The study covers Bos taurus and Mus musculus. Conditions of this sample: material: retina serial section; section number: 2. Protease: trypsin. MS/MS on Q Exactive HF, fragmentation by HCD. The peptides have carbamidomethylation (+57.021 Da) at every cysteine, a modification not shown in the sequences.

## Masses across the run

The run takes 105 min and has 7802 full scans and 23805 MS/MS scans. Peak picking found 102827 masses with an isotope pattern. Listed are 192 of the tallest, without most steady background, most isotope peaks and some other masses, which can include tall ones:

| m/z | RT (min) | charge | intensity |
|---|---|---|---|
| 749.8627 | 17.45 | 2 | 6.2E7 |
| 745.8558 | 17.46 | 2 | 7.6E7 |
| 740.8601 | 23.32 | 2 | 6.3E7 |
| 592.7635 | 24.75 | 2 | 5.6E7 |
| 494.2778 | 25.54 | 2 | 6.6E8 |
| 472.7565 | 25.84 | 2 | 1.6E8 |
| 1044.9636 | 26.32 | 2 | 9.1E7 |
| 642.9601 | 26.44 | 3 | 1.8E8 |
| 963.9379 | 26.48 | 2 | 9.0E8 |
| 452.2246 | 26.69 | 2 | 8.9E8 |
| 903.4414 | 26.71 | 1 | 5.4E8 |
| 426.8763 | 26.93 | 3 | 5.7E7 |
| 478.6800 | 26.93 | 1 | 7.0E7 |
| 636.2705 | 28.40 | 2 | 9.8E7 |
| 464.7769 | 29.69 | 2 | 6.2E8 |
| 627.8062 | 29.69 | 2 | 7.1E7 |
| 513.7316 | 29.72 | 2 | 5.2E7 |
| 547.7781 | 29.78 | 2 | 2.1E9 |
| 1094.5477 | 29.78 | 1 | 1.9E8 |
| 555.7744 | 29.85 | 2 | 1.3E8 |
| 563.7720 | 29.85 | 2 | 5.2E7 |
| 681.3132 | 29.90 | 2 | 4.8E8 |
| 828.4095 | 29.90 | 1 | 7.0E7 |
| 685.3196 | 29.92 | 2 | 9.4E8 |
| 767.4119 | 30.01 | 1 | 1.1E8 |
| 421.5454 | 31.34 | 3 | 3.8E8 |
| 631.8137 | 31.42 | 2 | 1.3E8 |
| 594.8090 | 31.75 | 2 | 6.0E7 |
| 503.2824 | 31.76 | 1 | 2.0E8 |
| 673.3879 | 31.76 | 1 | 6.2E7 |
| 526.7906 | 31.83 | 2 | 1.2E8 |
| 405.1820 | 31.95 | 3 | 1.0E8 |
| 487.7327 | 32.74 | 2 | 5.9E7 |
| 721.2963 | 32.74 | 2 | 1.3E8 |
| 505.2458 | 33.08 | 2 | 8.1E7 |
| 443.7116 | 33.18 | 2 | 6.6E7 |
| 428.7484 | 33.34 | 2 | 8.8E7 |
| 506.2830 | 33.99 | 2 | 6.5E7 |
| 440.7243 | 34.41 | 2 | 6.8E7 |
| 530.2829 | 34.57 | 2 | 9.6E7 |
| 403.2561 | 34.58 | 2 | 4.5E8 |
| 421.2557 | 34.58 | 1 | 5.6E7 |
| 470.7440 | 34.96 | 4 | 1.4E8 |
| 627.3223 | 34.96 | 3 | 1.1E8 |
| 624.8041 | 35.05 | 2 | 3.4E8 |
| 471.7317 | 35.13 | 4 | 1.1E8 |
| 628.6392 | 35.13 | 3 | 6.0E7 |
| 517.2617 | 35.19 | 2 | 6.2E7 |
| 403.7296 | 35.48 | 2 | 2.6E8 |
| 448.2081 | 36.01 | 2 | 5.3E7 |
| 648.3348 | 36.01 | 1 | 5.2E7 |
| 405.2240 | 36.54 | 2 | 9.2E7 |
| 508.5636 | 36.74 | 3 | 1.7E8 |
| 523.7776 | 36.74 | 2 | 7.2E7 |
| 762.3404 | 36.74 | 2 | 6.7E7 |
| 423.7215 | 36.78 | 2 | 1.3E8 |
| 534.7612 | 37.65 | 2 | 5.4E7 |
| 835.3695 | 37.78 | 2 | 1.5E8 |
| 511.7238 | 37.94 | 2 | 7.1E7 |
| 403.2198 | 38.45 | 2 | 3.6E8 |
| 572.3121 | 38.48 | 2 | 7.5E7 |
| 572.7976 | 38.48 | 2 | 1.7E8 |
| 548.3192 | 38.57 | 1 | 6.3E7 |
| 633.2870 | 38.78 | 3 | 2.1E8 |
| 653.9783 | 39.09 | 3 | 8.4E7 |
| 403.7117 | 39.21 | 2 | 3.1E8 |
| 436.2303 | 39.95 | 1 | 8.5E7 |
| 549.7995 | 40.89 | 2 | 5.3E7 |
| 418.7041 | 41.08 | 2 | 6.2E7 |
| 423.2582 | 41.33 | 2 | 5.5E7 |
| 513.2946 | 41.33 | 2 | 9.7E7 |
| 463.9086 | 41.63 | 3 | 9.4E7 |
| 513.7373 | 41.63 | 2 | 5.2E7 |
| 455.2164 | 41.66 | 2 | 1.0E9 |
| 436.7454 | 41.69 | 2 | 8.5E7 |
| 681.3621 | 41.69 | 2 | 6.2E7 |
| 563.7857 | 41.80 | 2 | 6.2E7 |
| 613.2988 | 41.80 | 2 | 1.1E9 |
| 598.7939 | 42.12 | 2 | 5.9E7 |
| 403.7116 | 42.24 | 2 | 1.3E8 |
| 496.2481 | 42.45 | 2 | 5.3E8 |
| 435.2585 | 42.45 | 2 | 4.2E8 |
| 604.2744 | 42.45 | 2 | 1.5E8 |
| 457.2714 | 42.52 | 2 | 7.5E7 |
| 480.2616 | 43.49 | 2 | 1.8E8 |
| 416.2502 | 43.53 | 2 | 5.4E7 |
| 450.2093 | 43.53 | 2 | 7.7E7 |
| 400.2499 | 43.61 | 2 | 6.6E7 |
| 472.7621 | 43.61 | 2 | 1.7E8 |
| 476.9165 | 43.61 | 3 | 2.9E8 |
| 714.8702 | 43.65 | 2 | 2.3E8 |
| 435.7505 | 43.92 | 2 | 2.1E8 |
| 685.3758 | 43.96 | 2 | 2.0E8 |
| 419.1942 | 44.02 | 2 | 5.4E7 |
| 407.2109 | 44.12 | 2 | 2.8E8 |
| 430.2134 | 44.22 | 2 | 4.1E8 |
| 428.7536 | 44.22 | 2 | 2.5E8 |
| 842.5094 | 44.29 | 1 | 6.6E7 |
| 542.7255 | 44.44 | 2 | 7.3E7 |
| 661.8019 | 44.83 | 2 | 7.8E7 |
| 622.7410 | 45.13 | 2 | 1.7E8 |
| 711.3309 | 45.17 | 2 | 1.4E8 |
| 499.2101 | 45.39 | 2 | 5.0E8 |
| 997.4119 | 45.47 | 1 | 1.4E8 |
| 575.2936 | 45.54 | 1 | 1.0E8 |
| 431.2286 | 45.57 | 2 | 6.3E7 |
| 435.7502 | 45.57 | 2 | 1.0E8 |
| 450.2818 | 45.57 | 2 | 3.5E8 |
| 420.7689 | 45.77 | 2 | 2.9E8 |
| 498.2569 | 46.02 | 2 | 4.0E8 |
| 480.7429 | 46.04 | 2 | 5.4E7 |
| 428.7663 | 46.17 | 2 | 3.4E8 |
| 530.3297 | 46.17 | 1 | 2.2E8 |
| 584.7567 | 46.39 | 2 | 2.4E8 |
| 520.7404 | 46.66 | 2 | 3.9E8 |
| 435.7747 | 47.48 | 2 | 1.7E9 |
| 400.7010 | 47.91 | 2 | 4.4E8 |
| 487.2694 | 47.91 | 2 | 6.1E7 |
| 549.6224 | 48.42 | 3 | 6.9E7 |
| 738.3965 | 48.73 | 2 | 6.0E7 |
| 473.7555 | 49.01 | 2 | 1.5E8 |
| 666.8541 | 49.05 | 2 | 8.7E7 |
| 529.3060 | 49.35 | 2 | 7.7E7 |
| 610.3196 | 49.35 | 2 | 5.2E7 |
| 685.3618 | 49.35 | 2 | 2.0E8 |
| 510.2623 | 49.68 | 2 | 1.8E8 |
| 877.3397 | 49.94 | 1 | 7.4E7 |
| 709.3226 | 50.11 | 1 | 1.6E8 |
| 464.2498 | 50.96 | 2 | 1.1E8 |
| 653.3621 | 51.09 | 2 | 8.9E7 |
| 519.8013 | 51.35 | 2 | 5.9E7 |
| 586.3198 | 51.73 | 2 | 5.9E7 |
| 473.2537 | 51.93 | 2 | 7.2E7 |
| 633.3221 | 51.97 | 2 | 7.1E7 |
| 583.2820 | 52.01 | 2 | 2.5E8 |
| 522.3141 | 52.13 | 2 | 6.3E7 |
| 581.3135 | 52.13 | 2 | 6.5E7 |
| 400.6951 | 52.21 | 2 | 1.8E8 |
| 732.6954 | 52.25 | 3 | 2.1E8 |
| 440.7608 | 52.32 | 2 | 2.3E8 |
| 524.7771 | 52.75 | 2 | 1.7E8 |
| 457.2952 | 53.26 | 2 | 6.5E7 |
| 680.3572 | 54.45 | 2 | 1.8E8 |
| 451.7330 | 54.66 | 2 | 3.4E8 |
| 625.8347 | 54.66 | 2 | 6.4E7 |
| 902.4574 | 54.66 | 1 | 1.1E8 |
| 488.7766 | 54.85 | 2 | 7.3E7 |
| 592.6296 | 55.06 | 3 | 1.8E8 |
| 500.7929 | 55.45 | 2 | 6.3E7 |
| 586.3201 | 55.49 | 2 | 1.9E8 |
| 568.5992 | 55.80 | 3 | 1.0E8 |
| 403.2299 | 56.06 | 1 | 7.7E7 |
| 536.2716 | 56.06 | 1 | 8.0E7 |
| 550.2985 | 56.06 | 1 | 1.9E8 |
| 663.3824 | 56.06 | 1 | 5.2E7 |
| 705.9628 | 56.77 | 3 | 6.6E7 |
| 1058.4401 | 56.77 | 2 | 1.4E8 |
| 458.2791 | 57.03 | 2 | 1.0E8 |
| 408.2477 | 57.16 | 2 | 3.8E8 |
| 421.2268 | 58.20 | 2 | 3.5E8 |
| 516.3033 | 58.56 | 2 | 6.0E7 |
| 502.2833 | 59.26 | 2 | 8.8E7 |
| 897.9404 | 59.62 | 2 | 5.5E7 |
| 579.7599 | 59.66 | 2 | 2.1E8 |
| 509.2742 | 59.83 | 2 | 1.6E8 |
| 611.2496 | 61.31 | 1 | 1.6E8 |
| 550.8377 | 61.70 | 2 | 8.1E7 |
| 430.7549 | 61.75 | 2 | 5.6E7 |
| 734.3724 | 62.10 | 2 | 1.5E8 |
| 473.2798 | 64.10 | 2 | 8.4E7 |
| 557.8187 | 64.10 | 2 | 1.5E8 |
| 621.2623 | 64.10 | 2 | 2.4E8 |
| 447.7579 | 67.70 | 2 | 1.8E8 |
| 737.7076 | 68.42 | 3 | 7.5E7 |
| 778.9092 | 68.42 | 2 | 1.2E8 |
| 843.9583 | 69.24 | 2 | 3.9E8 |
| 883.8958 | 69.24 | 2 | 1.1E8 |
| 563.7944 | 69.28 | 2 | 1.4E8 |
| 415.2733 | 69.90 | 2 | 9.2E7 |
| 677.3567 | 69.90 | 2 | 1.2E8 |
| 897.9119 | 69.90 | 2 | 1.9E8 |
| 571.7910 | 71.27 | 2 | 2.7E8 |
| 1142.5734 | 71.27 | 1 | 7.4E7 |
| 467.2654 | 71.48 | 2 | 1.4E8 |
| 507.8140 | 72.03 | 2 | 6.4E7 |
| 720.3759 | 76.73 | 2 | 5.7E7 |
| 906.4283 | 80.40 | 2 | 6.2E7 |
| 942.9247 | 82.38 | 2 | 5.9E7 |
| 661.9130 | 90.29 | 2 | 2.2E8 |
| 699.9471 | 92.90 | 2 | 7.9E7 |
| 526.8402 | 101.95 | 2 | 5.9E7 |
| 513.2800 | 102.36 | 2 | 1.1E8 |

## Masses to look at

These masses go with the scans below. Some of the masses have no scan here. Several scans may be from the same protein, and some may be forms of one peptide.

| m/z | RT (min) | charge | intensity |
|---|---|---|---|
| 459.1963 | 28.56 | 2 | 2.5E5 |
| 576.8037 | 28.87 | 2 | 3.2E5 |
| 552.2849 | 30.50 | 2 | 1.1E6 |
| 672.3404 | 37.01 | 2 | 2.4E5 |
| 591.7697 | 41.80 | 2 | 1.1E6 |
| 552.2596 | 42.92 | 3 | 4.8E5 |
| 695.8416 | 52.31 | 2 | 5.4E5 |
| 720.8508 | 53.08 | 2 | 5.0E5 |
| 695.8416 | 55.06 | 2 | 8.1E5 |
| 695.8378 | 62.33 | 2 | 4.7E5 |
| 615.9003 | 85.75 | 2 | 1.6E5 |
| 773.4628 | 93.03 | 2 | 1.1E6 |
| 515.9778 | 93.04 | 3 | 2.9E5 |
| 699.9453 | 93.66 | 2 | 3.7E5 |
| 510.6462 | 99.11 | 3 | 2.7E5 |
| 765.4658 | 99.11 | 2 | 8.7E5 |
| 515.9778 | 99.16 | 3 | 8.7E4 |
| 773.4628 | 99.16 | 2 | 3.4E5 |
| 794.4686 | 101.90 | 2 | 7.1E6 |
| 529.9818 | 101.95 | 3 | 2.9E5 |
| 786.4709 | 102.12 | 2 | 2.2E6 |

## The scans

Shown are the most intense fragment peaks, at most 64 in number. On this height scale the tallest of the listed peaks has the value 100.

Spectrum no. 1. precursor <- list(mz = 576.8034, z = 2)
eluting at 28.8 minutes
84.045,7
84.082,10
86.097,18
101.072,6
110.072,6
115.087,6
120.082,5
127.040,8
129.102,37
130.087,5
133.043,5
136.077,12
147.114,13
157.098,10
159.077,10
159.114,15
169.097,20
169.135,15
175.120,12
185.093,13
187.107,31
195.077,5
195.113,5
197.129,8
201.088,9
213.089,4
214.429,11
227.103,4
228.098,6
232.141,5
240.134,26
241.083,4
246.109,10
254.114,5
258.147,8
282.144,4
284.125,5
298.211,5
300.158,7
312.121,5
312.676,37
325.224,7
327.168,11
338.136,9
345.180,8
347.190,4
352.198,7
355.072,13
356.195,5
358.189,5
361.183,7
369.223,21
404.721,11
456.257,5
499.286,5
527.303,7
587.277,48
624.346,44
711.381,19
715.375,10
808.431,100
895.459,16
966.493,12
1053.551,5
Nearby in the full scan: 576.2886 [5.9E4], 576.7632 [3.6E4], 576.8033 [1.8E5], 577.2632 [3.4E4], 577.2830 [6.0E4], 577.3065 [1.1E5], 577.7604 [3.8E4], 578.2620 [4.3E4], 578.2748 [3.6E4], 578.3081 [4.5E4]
Annotation: y1 = 175.120, y3 = 369.223, y5 = 527.303, y6 = 624.346, y6^2 = 312.676, y7 = 711.381, y7^2 = 356.195, y8 = 808.431, y8^2 = 404.721, y9 = 895.459, y10 = 966.493, y11 = 1053.551, b2 = 187.107, b3 = 258.147, b4 = 345.180, y3-NH3 = 352.198, y7-H2O^2 = 347.190, b2-H2O = 169.097, b3-H2O = 240.134, b4-H2O = 327.168, a2 = 159.114, int. SP-CO = 157.098, int. SA = 159.077, int. SP = 185.093, int. PP = 195.113, int. SAS-H2O = 228.098, int. SAS = 246.109, int. PSP = 282.144
Putative peptide: VSASPSPSAPPR
Confidence: secure
Protein: X-linked retinitis pigmentosa GTPase regulator-interacting protein 1 (Rpgrip1, Q9EPQ2)

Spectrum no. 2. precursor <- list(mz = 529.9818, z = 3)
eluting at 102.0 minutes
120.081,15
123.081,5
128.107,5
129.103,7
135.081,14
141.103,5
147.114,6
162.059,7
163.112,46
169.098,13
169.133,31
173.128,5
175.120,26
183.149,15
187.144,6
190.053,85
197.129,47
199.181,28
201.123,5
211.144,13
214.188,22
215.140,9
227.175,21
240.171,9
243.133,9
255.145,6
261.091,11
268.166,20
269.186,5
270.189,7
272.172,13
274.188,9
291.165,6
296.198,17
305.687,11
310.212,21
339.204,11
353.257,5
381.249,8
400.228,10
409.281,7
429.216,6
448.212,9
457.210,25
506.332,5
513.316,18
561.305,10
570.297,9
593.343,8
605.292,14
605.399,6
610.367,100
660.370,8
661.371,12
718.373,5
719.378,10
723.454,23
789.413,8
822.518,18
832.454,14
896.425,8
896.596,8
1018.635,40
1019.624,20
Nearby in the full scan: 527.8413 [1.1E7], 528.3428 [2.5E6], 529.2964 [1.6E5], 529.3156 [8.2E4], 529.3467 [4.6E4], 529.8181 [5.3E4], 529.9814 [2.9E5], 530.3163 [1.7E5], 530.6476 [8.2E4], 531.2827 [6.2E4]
Annotation: y1 = 175.120, y2 = 272.172, y3 = 400.228, y4 = 513.316, y5 = 610.367, y5^2 = 305.687, y6 = 723.454, y7 = 822.518, y9 = 1018.635, b1 = 190.053, b2 = 261.091, b4 = 457.210, b5 = 570.297, y2-NH3 = 255.145, y5-NH3 = 593.343, a1 = 162.059, a4 = 429.216, int. AP-CO = 141.103, int. AP = 169.098, int. PV-CO = 169.133, int. LP-CO = 183.149, int. PV = 197.129, int. LP = 211.144, int. APV = 268.166, int. PVV = 296.198, int. PVL = 310.212, int. PLQ = 339.204, int. APVL = 381.249, int. VLPV = 409.281, int. PVLPV = 506.332, int. PVLPVV = 605.399
Putative peptide: [+42.0106]-M[+15.9949]APVLPVVLPLQPR
Confidence: secure
Protein: Rod outer segment membrane protein 1 (Rom1, P32958)

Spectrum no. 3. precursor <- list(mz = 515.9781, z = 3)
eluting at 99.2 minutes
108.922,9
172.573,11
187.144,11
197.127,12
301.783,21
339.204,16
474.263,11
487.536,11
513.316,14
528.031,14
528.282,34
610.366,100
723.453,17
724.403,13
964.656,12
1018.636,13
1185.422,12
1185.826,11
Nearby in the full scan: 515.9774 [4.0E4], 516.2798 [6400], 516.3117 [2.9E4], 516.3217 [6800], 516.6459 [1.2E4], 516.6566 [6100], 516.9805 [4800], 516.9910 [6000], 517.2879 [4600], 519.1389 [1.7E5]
Against scan 2, this peptide measures about 42.01 Da lighter. Recurring here: that scan's y4, y5, y6 and y9. Moved by the same mass: that scan's b5 to 528.282.
Annotation: y4 = 513.316, y5 = 610.366, y6 = 723.453, y9 = 1018.636, b5 = 528.282, b7 = 724.403, int. PV = 197.127, int. PLQ = 339.204
Putative peptide: M[+15.9949]APVLPVVLPLQPR
Confidence: probable
Protein: Rod outer segment membrane protein 1 (Rom1, P32958)

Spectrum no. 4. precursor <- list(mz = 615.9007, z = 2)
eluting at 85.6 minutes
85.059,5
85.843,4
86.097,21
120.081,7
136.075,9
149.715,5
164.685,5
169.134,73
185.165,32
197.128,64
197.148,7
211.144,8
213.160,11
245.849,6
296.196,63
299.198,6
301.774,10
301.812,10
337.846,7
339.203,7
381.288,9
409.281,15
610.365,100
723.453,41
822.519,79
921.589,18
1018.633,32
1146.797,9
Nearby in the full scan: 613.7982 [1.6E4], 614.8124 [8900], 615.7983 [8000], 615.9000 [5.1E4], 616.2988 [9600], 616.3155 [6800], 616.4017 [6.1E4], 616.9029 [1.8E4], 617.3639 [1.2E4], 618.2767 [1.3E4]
Against scan 3, this peptide measures about 315.13 Da lighter. Shared peaks include that scan's y5, y6 and y9. Shifted by that mass: scan 3's b5 to 213.160 (b2 here), b7 to 409.281 (b4 here).
Annotation: y5 = 610.365, y6 = 723.453, y7 = 822.519, y8 = 921.589, y9 = 1018.633, b2 = 213.160, b4 = 409.281, a2 = 185.165, a4 = 381.288, int. PV-CO = 169.134, int. PV = 197.128, int. LP = 211.144, int. PVV = 296.196, int. PLQ = 339.203, imm. L/I = 86.097
Putative peptide: VLPVVLPLQPR
Confidence: secure
Protein: Rod outer segment membrane protein 1 (Rom1, P32958)

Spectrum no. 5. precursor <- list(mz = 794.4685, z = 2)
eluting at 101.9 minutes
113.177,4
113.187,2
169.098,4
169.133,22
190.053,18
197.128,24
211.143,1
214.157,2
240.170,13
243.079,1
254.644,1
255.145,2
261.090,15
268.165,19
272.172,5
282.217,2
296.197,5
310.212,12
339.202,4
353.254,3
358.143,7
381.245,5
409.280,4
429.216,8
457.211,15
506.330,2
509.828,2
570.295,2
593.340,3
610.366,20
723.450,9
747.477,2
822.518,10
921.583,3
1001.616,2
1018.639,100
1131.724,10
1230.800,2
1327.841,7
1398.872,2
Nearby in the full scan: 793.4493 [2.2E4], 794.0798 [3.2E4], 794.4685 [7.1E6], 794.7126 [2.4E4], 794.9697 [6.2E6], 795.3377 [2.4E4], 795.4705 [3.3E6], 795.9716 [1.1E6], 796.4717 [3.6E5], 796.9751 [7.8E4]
Same neutral mass as scan 2, at another charge and at about the same time. Shared peaks include scan 2's b2, b4, b5, y2, y5, y6, y7 and y9.
Annotation: y2 = 272.172, y5 = 610.366, y6 = 723.450, y7 = 822.518, y8 = 921.583, y9 = 1018.639, y9^2 = 509.828, y10 = 1131.724, y11 = 1230.800, y12 = 1327.841, y13 = 1398.872, b1 = 190.053, b2 = 261.090, b3 = 358.143, b4 = 457.211, b5 = 570.295, y2-NH3 = 255.145, y5-NH3 = 593.340, y9-NH3 = 1001.616, b2-H2O = 243.079, a4 = 429.216, int. AP = 169.098, int. PV-CO = 169.133, int. PV = 197.128, int. LP = 211.143, int. APV = 268.165, int. PVV = 296.197, int. PVL = 310.212, int. PLQ = 339.202, int. VLPV = 409.280, int. PVLPV = 506.330
Putative peptide: [+42.0106]-M[+15.9949]APVLPVVLPLQPR
Confidence: secure
Protein: Rod outer segment membrane protein 1 (Rom1, P32958)

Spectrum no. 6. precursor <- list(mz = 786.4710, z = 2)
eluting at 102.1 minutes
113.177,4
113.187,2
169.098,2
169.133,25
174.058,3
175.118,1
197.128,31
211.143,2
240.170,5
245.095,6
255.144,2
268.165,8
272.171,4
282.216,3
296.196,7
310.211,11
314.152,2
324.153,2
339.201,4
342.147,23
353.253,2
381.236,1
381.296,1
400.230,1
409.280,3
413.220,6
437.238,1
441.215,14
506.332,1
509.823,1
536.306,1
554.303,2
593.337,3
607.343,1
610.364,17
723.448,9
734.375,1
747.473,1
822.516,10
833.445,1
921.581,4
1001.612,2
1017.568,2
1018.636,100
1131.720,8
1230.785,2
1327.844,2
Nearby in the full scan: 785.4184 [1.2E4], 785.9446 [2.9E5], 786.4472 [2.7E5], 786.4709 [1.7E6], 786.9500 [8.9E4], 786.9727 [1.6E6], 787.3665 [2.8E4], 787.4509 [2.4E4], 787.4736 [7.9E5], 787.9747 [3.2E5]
Compared with scan 5, this peptide measures about 15.99 Da lighter. Shared peaks include scan 5's y6, y7, y8, y9, y9^2, y10, y11 and y12. Moved by the same mass: that scan's b1 to 174.058, b2 to 245.095, b3 to 342.147, b4 to 441.215, b5 to 554.303.
Annotation: y1 = 175.118, y2 = 272.171, y3 = 400.230, y5 = 610.364, y6 = 723.448, y7 = 822.516, y8 = 921.581, y9 = 1018.636, y9^2 = 509.823, y10 = 1131.720, y11 = 1230.785, y12 = 1327.844, b1 = 174.058, b2 = 245.095, b3 = 342.147, b4 = 441.215, b5 = 554.303, y2-NH3 = 255.144, y5-NH3 = 593.337, y9-NH3 = 1001.612, a3 = 314.152, a4 = 413.220, int. AP = 169.098, int. PV-CO = 169.133, int. PV = 197.128, int. LP = 211.143, int. APV = 268.165, int. PVV = 296.196, int. PVL = 310.211, int. PLQ = 339.201, int. VLPV = 409.280, int. PVLPV = 506.332
Putative peptide: [+42.0106]-MAPVLPVVLPLQPR
Confidence: secure
Protein: Rod outer segment membrane protein 1 (Rom1, P32958)

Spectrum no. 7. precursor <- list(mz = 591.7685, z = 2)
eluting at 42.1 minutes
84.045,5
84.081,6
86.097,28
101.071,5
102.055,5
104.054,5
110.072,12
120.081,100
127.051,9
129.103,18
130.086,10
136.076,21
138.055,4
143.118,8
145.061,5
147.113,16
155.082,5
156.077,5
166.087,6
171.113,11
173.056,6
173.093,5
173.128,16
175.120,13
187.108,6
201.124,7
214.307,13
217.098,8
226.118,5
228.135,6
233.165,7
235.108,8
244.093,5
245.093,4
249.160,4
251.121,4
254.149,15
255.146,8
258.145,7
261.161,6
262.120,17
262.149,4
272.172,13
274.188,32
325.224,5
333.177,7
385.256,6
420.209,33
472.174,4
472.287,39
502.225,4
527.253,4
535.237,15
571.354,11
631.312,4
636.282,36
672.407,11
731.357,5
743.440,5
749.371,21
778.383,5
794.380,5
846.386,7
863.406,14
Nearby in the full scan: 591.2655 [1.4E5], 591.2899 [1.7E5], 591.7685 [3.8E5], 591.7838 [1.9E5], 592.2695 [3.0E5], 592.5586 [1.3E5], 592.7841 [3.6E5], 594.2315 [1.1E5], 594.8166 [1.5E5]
Annotation: y1 = 147.113, y3 = 333.177, y4 = 420.209, y5 = 535.237, y6 = 636.282, y7 = 749.371, y8 = 863.406, b2 = 173.056, y1-H2O = 129.103, y1-NH3 = 130.086, y2-H2O = 258.145, y7-H2O = 731.357, y8-NH3 = 846.386, a2 = 145.061, int. NL = 228.135, int. FN = 262.120, imm. E-H2O = 84.045, imm. K-NH3 = 84.081, imm. L/I = 86.097, imm. E = 102.055, imm. F = 120.081
Putative peptide: GDFNLTDSGEK
Confidence: secure
Protein: X-linked retinitis pigmentosa GTPase regulator-interacting protein 1 (Rpgrip1, Q9EPQ2)

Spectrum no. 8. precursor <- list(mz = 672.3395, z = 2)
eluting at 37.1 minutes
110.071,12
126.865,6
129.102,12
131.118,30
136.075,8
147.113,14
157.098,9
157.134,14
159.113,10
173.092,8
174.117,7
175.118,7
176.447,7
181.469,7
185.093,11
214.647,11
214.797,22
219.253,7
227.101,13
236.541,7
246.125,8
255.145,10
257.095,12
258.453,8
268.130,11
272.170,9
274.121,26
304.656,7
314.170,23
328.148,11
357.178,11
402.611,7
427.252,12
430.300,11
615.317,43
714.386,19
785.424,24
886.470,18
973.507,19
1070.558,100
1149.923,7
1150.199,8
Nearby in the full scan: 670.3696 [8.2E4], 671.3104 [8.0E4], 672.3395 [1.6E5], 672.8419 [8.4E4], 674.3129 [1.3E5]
Annotation: y1 = 175.118, y2 = 272.170, y6 = 615.317, y7 = 714.386, y8 = 785.424, y9 = 886.470, y10 = 973.507, y11 = 1070.558, b2 = 274.121, y2-NH3 = 255.145, a2 = 246.125, int. VG-CO = 129.102, int. VG = 157.098, int. TA = 173.092, int. PS = 185.093, int. PSTA = 357.178
Putative peptide: LCPSTAVGSAQPR
Confidence: secure
Protein: X-linked retinitis pigmentosa GTPase regulator-interacting protein 1 (Rpgrip1, Q9EPQ2)

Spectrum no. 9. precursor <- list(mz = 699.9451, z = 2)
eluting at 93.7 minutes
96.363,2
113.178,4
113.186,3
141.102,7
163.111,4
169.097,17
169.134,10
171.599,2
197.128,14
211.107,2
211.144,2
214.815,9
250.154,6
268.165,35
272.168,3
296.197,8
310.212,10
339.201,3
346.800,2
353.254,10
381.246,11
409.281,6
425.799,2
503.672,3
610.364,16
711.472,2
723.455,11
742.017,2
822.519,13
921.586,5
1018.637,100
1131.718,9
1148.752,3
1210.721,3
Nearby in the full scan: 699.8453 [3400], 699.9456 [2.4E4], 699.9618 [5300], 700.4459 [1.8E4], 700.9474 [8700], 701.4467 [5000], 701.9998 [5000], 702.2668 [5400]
Compared with scan 4, the neutral mass is about 168.09 Da heavier. The peaks in common include that scan's y5, y6, y7, y8 and y9. Shifted by that mass: scan 4's b2 to 381.246 (b4 here).
Annotation: y2 = 272.168, y5 = 610.364, y6 = 723.455, y7 = 822.519, y8 = 921.586, y9 = 1018.637, y10 = 1131.718, b2 = 169.097, b3 = 268.165, b4 = 381.246, b3-H2O = 250.154, a2 = 141.102, a4 = 353.254, int. PV-CO = 169.134, int. PV = 197.128, int. LP = 211.144, int. PVV = 296.197, int. PVL = 310.212, int. PLQ = 339.201, int. VLPV = 409.281
Putative peptide: APVLPVVLPLQPR
Confidence: secure
Protein: Rod outer segment membrane protein 1 (Rom1, P32958)

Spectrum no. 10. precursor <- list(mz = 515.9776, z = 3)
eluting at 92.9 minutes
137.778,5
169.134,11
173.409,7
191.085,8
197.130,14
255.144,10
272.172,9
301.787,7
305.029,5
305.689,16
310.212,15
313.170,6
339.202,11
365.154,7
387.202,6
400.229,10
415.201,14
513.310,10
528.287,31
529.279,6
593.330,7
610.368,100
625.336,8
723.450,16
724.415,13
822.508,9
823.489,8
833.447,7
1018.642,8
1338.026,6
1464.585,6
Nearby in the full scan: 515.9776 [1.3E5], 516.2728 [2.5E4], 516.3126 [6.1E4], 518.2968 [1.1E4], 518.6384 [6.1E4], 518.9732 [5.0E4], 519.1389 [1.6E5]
The same precursor as scan 3, but 6 min earlier. Recurring here: that scan's b5, b7, y4, y5, y6 and y9.
Annotation: y2 = 272.172, y3 = 400.229, y4 = 513.310, y5 = 610.368, y5^2 = 305.689, y6 = 723.450, y7 = 822.508, y9 = 1018.642, b4 = 415.201, b5 = 528.287, b6 = 625.336, b7 = 724.415, b8 = 823.489, y2-NH3 = 255.144, y5-NH3 = 593.330, a2 = 191.085, int. PV-CO = 169.134, int. PV = 197.130, int. PVL = 310.212, int. PLQ = 339.202
Putative peptide: M[+15.9949]APVLPVVLPLQPR
Confidence: secure
Protein: Rod outer segment membrane protein 1 (Rom1, P32958)

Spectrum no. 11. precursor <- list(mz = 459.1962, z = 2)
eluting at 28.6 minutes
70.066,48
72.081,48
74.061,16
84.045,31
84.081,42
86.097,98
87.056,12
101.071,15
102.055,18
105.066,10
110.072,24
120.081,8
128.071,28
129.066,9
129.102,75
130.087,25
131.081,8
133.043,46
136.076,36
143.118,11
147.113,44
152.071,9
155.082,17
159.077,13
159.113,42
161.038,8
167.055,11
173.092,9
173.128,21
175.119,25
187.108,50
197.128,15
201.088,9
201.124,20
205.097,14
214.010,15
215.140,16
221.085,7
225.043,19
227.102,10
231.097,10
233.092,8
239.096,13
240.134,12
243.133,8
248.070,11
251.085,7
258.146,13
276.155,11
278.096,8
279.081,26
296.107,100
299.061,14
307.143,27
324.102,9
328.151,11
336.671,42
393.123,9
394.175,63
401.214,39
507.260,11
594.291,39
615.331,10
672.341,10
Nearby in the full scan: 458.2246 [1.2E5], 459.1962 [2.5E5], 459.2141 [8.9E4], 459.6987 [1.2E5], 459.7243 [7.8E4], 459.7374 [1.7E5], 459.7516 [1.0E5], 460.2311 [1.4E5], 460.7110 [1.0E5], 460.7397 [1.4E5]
Annotation: y1 = 147.113, y2 = 307.143, y3 = 394.175, y4 = 507.260, y5 = 594.291, b2 = 324.102, y1-H2O = 129.102, y1-NH3 = 130.087, b3-H2O = 393.123, a1 = 133.043, a2 = 296.107, imm. K-NH3 = 84.081, imm. L/I = 86.097, imm. Y = 136.076
Putative peptide: CYSISCK
Confidence: secure
Protein: ADP-ribosylation factor-like protein 8A (Arl8a, Q8VEH3) (or a close relative)

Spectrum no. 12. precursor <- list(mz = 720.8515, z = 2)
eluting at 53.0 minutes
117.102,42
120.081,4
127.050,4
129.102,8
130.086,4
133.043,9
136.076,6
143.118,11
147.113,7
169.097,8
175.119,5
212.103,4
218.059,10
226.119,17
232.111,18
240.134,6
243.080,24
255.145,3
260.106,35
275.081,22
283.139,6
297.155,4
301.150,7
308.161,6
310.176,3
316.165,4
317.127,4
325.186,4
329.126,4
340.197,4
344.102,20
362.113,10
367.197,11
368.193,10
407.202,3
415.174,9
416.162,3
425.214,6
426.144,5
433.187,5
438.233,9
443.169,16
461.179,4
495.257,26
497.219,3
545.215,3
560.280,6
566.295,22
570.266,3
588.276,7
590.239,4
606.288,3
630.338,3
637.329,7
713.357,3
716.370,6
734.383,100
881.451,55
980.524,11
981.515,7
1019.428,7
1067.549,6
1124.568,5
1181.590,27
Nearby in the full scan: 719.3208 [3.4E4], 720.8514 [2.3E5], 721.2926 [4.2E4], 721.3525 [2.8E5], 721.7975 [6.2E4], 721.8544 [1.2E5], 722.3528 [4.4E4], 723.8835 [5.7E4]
Annotation: y1 = 147.113, y2 = 310.176, y3 = 367.197, y4 = 438.233, y5 = 495.257, y6 = 566.295, y7 = 637.329, y8 = 734.383, y9 = 881.451, y10 = 980.524, y11 = 1067.549, y12 = 1124.568, y13 = 1181.590, b2 = 260.106, b3 = 317.127, b5 = 461.179, y1-H2O = 129.102, y1-NH3 = 130.086, b5-H2O = 443.169, a2 = 232.111, a5 = 433.187, int. PA = 169.097, int. CG = 218.059, int. PAA = 240.134, int. CGG = 275.081, int. PAAG = 297.155, int. GGSV = 301.150, int. FPA = 316.165, int. CGGS = 362.113, int. PAAGA = 368.193, int. PAAGAG = 425.214, imm. F = 120.081, imm. C(cam) = 133.043, imm. Y = 136.076
Putative peptide: VCGGSVFPAAGAGYK
Confidence: secure
Protein: Inositol polyphosphate 1-phosphatase (Inpp1, P49442)

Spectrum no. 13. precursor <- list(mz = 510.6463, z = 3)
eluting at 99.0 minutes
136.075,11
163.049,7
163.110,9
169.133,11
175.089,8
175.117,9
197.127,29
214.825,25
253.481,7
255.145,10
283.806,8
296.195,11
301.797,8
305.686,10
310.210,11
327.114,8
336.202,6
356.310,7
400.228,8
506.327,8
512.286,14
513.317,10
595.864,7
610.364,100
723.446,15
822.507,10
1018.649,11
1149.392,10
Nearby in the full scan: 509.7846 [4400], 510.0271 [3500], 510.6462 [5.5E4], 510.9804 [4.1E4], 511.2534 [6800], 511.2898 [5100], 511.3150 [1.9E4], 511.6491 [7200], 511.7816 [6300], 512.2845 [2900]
Relative to scan 10, the neutral mass is about 15.99 Da lighter. The peaks in common include that scan's y3, y4, y5, y5^2, y6 and y7. Moved by the same mass: that scan's b5 to 512.286.
Annotation: y1 = 175.117, y3 = 400.228, y4 = 513.317, y5 = 610.364, y5^2 = 305.686, y6 = 723.446, y7 = 822.507, b5 = 512.286, y2-NH3 = 255.145, a2 = 175.089, int. PV-CO = 169.133, int. PV = 197.127, int. PVV = 296.195, int. PVL = 310.210, int. PVLPV = 506.327
Putative peptide: MAPVLPVVLPLQPR
Confidence: secure
Protein: Rod outer segment membrane protein 1 (Rom1, P32958)

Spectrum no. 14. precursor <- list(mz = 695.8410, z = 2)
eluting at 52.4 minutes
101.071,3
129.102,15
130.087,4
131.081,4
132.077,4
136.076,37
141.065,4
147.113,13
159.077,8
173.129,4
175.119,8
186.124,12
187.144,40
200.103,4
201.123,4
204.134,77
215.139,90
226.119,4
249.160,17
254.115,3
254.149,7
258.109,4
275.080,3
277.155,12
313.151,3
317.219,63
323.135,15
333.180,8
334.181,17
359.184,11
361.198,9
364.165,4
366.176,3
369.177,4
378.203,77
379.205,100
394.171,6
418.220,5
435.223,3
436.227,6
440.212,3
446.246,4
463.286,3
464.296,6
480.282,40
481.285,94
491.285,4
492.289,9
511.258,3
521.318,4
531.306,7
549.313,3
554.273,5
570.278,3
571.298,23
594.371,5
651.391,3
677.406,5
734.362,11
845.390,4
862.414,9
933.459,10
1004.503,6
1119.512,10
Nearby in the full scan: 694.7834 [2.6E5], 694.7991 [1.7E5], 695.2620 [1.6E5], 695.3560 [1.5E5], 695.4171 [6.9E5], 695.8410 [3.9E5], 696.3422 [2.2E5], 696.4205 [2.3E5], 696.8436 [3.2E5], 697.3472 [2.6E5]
Annotation: y1 = 175.119, y2 = 361.198, y4 = 571.298, y5 = 734.362, y6 = 862.414, y7 = 933.459, y8 = 1004.503, y9 = 1119.512, b2 = 159.077, y4-NH3 = 554.273, y6-NH3 = 845.390, b2-H2O = 141.065, b3-H2O = 254.149, b4-H2O = 369.177, b5-H2O = 440.212, a2 = 131.081, imm. Q = 101.071, imm. Y = 136.076
Putative peptide: ASLDAAQYPP[+15.9949]WR
Confidence: outside chance
Competing matches: ASLDAAQYP[+15.9949]PWR [outside chance]; ASLDAAQYPPW[+15.9949]R [outside chance]
Protein: Rod outer segment membrane protein 1 (Rom1, P32958), if the peptide is right

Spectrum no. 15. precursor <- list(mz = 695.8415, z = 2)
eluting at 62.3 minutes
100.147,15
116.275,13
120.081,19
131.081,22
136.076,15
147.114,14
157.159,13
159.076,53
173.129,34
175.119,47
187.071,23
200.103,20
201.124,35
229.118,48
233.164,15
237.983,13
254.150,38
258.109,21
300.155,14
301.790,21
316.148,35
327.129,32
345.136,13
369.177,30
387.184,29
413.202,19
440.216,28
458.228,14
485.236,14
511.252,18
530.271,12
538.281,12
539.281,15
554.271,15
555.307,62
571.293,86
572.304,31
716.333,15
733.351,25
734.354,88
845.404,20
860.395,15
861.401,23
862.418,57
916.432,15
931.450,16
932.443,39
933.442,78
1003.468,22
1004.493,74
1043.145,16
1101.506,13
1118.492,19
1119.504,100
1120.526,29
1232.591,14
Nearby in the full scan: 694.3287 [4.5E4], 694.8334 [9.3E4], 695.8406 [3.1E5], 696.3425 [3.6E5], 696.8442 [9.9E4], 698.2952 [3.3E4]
Annotation: y1 = 175.119, y4 = 571.293, y5 = 734.354, y6 = 862.418, y7 = 933.442, y8 = 1004.493, y9 = 1119.504, y10 = 1232.591, b2 = 159.076, b4 = 387.184, b5 = 458.228, y4-NH3 = 554.271, y6-NH3 = 845.404, y7-NH3 = 916.432, y9-H2O = 1101.506, b3-H2O = 254.150, b4-H2O = 369.177, b5-H2O = 440.216, b6-H2O = 511.252, a2 = 131.081, int. SL-CO = 173.129, int. DA = 187.071, int. AQ = 200.103, int. SL = 201.124, int. LD = 229.118, int. LDA = 300.155, int. SLD = 316.148, imm. Y = 136.076
Putative peptide: ASLDAAQYPPW[+15.9949]R
Confidence: uncertain
Competing matches: ASLDAAQYP[+15.9949]PWR [outside chance]; ASLDAAQYPP[+15.9949]WR [outside chance]
Protein: Rod outer segment membrane protein 1 (Rom1, P32958), if the peptide is right

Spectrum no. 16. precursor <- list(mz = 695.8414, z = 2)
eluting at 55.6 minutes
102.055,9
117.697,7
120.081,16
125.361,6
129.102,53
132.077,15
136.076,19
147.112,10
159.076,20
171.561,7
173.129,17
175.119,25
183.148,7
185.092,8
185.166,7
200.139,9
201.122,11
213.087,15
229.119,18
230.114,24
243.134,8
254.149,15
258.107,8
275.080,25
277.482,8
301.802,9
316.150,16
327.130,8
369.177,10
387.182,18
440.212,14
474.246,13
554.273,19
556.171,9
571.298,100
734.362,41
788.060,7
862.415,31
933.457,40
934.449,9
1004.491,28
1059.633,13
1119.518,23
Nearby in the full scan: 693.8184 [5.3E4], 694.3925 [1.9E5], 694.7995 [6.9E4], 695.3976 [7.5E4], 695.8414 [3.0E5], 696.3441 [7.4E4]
Annotation: y1 = 175.119, y3 = 474.246, y4 = 571.298, y5 = 734.362, y6 = 862.415, y7 = 933.457, y8 = 1004.491, y9 = 1119.518, b2 = 159.076, b4 = 387.182, y4-NH3 = 554.273, b3-H2O = 254.149, b4-H2O = 369.177, b5-H2O = 440.212, int. SL-CO = 173.129, int. SL = 201.122, int. LD = 229.119, int. DAA = 258.107, int. SLD = 316.150, imm. Y = 136.076
Putative peptide: ASLDAAQYPPW[+15.9949]R
Confidence: uncertain
Competing matches: ASLDAAQYPP[+15.9949]WR [outside chance]
Protein: Rod outer segment membrane protein 1 (Rom1, P32958), if the peptide is right

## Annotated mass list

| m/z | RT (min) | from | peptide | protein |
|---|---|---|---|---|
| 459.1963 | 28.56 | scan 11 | CYSISCK | Arl8a (or a close relative) |
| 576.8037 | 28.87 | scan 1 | VSASPSPSAPPR | Rpgrip1 |
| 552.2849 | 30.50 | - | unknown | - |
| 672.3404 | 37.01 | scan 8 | LCPSTAVGSAQPR | Rpgrip1 |
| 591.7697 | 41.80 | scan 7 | GDFNLTDSGEK | Rpgrip1 |
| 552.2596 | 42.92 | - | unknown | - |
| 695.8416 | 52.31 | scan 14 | ASLDAAQYPP[+15.9949]WR (only a guess) | Rom1, if the peptide is right |
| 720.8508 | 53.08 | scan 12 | VCGGSVFPAAGAGYK | Inpp1 |
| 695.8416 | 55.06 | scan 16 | ASLDAAQYPPW[+15.9949]R (uncertain) | Rom1, if the peptide is right |
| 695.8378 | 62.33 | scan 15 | ASLDAAQYPPW[+15.9949]R (only a guess) | Rom1, if the peptide is right |
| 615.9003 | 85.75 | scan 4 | VLPVVLPLQPR | Rom1 |
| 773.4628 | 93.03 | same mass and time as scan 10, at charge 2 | M[+15.9949]APVLPVVLPLQPR | Rom1 |
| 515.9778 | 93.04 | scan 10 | M[+15.9949]APVLPVVLPLQPR | Rom1 |
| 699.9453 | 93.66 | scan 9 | APVLPVVLPLQPR | Rom1 |
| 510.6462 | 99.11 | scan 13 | MAPVLPVVLPLQPR | Rom1 |
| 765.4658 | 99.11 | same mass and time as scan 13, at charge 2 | MAPVLPVVLPLQPR | Rom1 |
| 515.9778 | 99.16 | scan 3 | M[+15.9949]APVLPVVLPLQPR | Rom1 |
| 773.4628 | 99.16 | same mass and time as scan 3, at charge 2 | M[+15.9949]APVLPVVLPLQPR | Rom1 |
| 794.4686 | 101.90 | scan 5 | [+42.0106]-M[+15.9949]APVLPVVLPLQPR | Rom1 |
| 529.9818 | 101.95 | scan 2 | [+42.0106]-M[+15.9949]APVLPVVLPLQPR | Rom1 |
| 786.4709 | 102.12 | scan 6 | [+42.0106]-MAPVLPVVLPLQPR | Rom1 |

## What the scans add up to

- Scans 1, 7 and 8: 3 peptides of X-linked retinitis pigmentosa GTPase regulator-interacting protein 1 (Rpgrip1, Q9EPQ2). These scans cover residues 104-115, 128-140 and 868-878 of its 1331 residues.
- Scans 2, 3, 4, 5, 6, 9, 10 and 13: 3 peptides of Rod outer segment membrane protein 1 (Rom1, P32958). These scans cover residues 1-14 of its 351 residues. Scans 14, 15 and 16 may belong here too.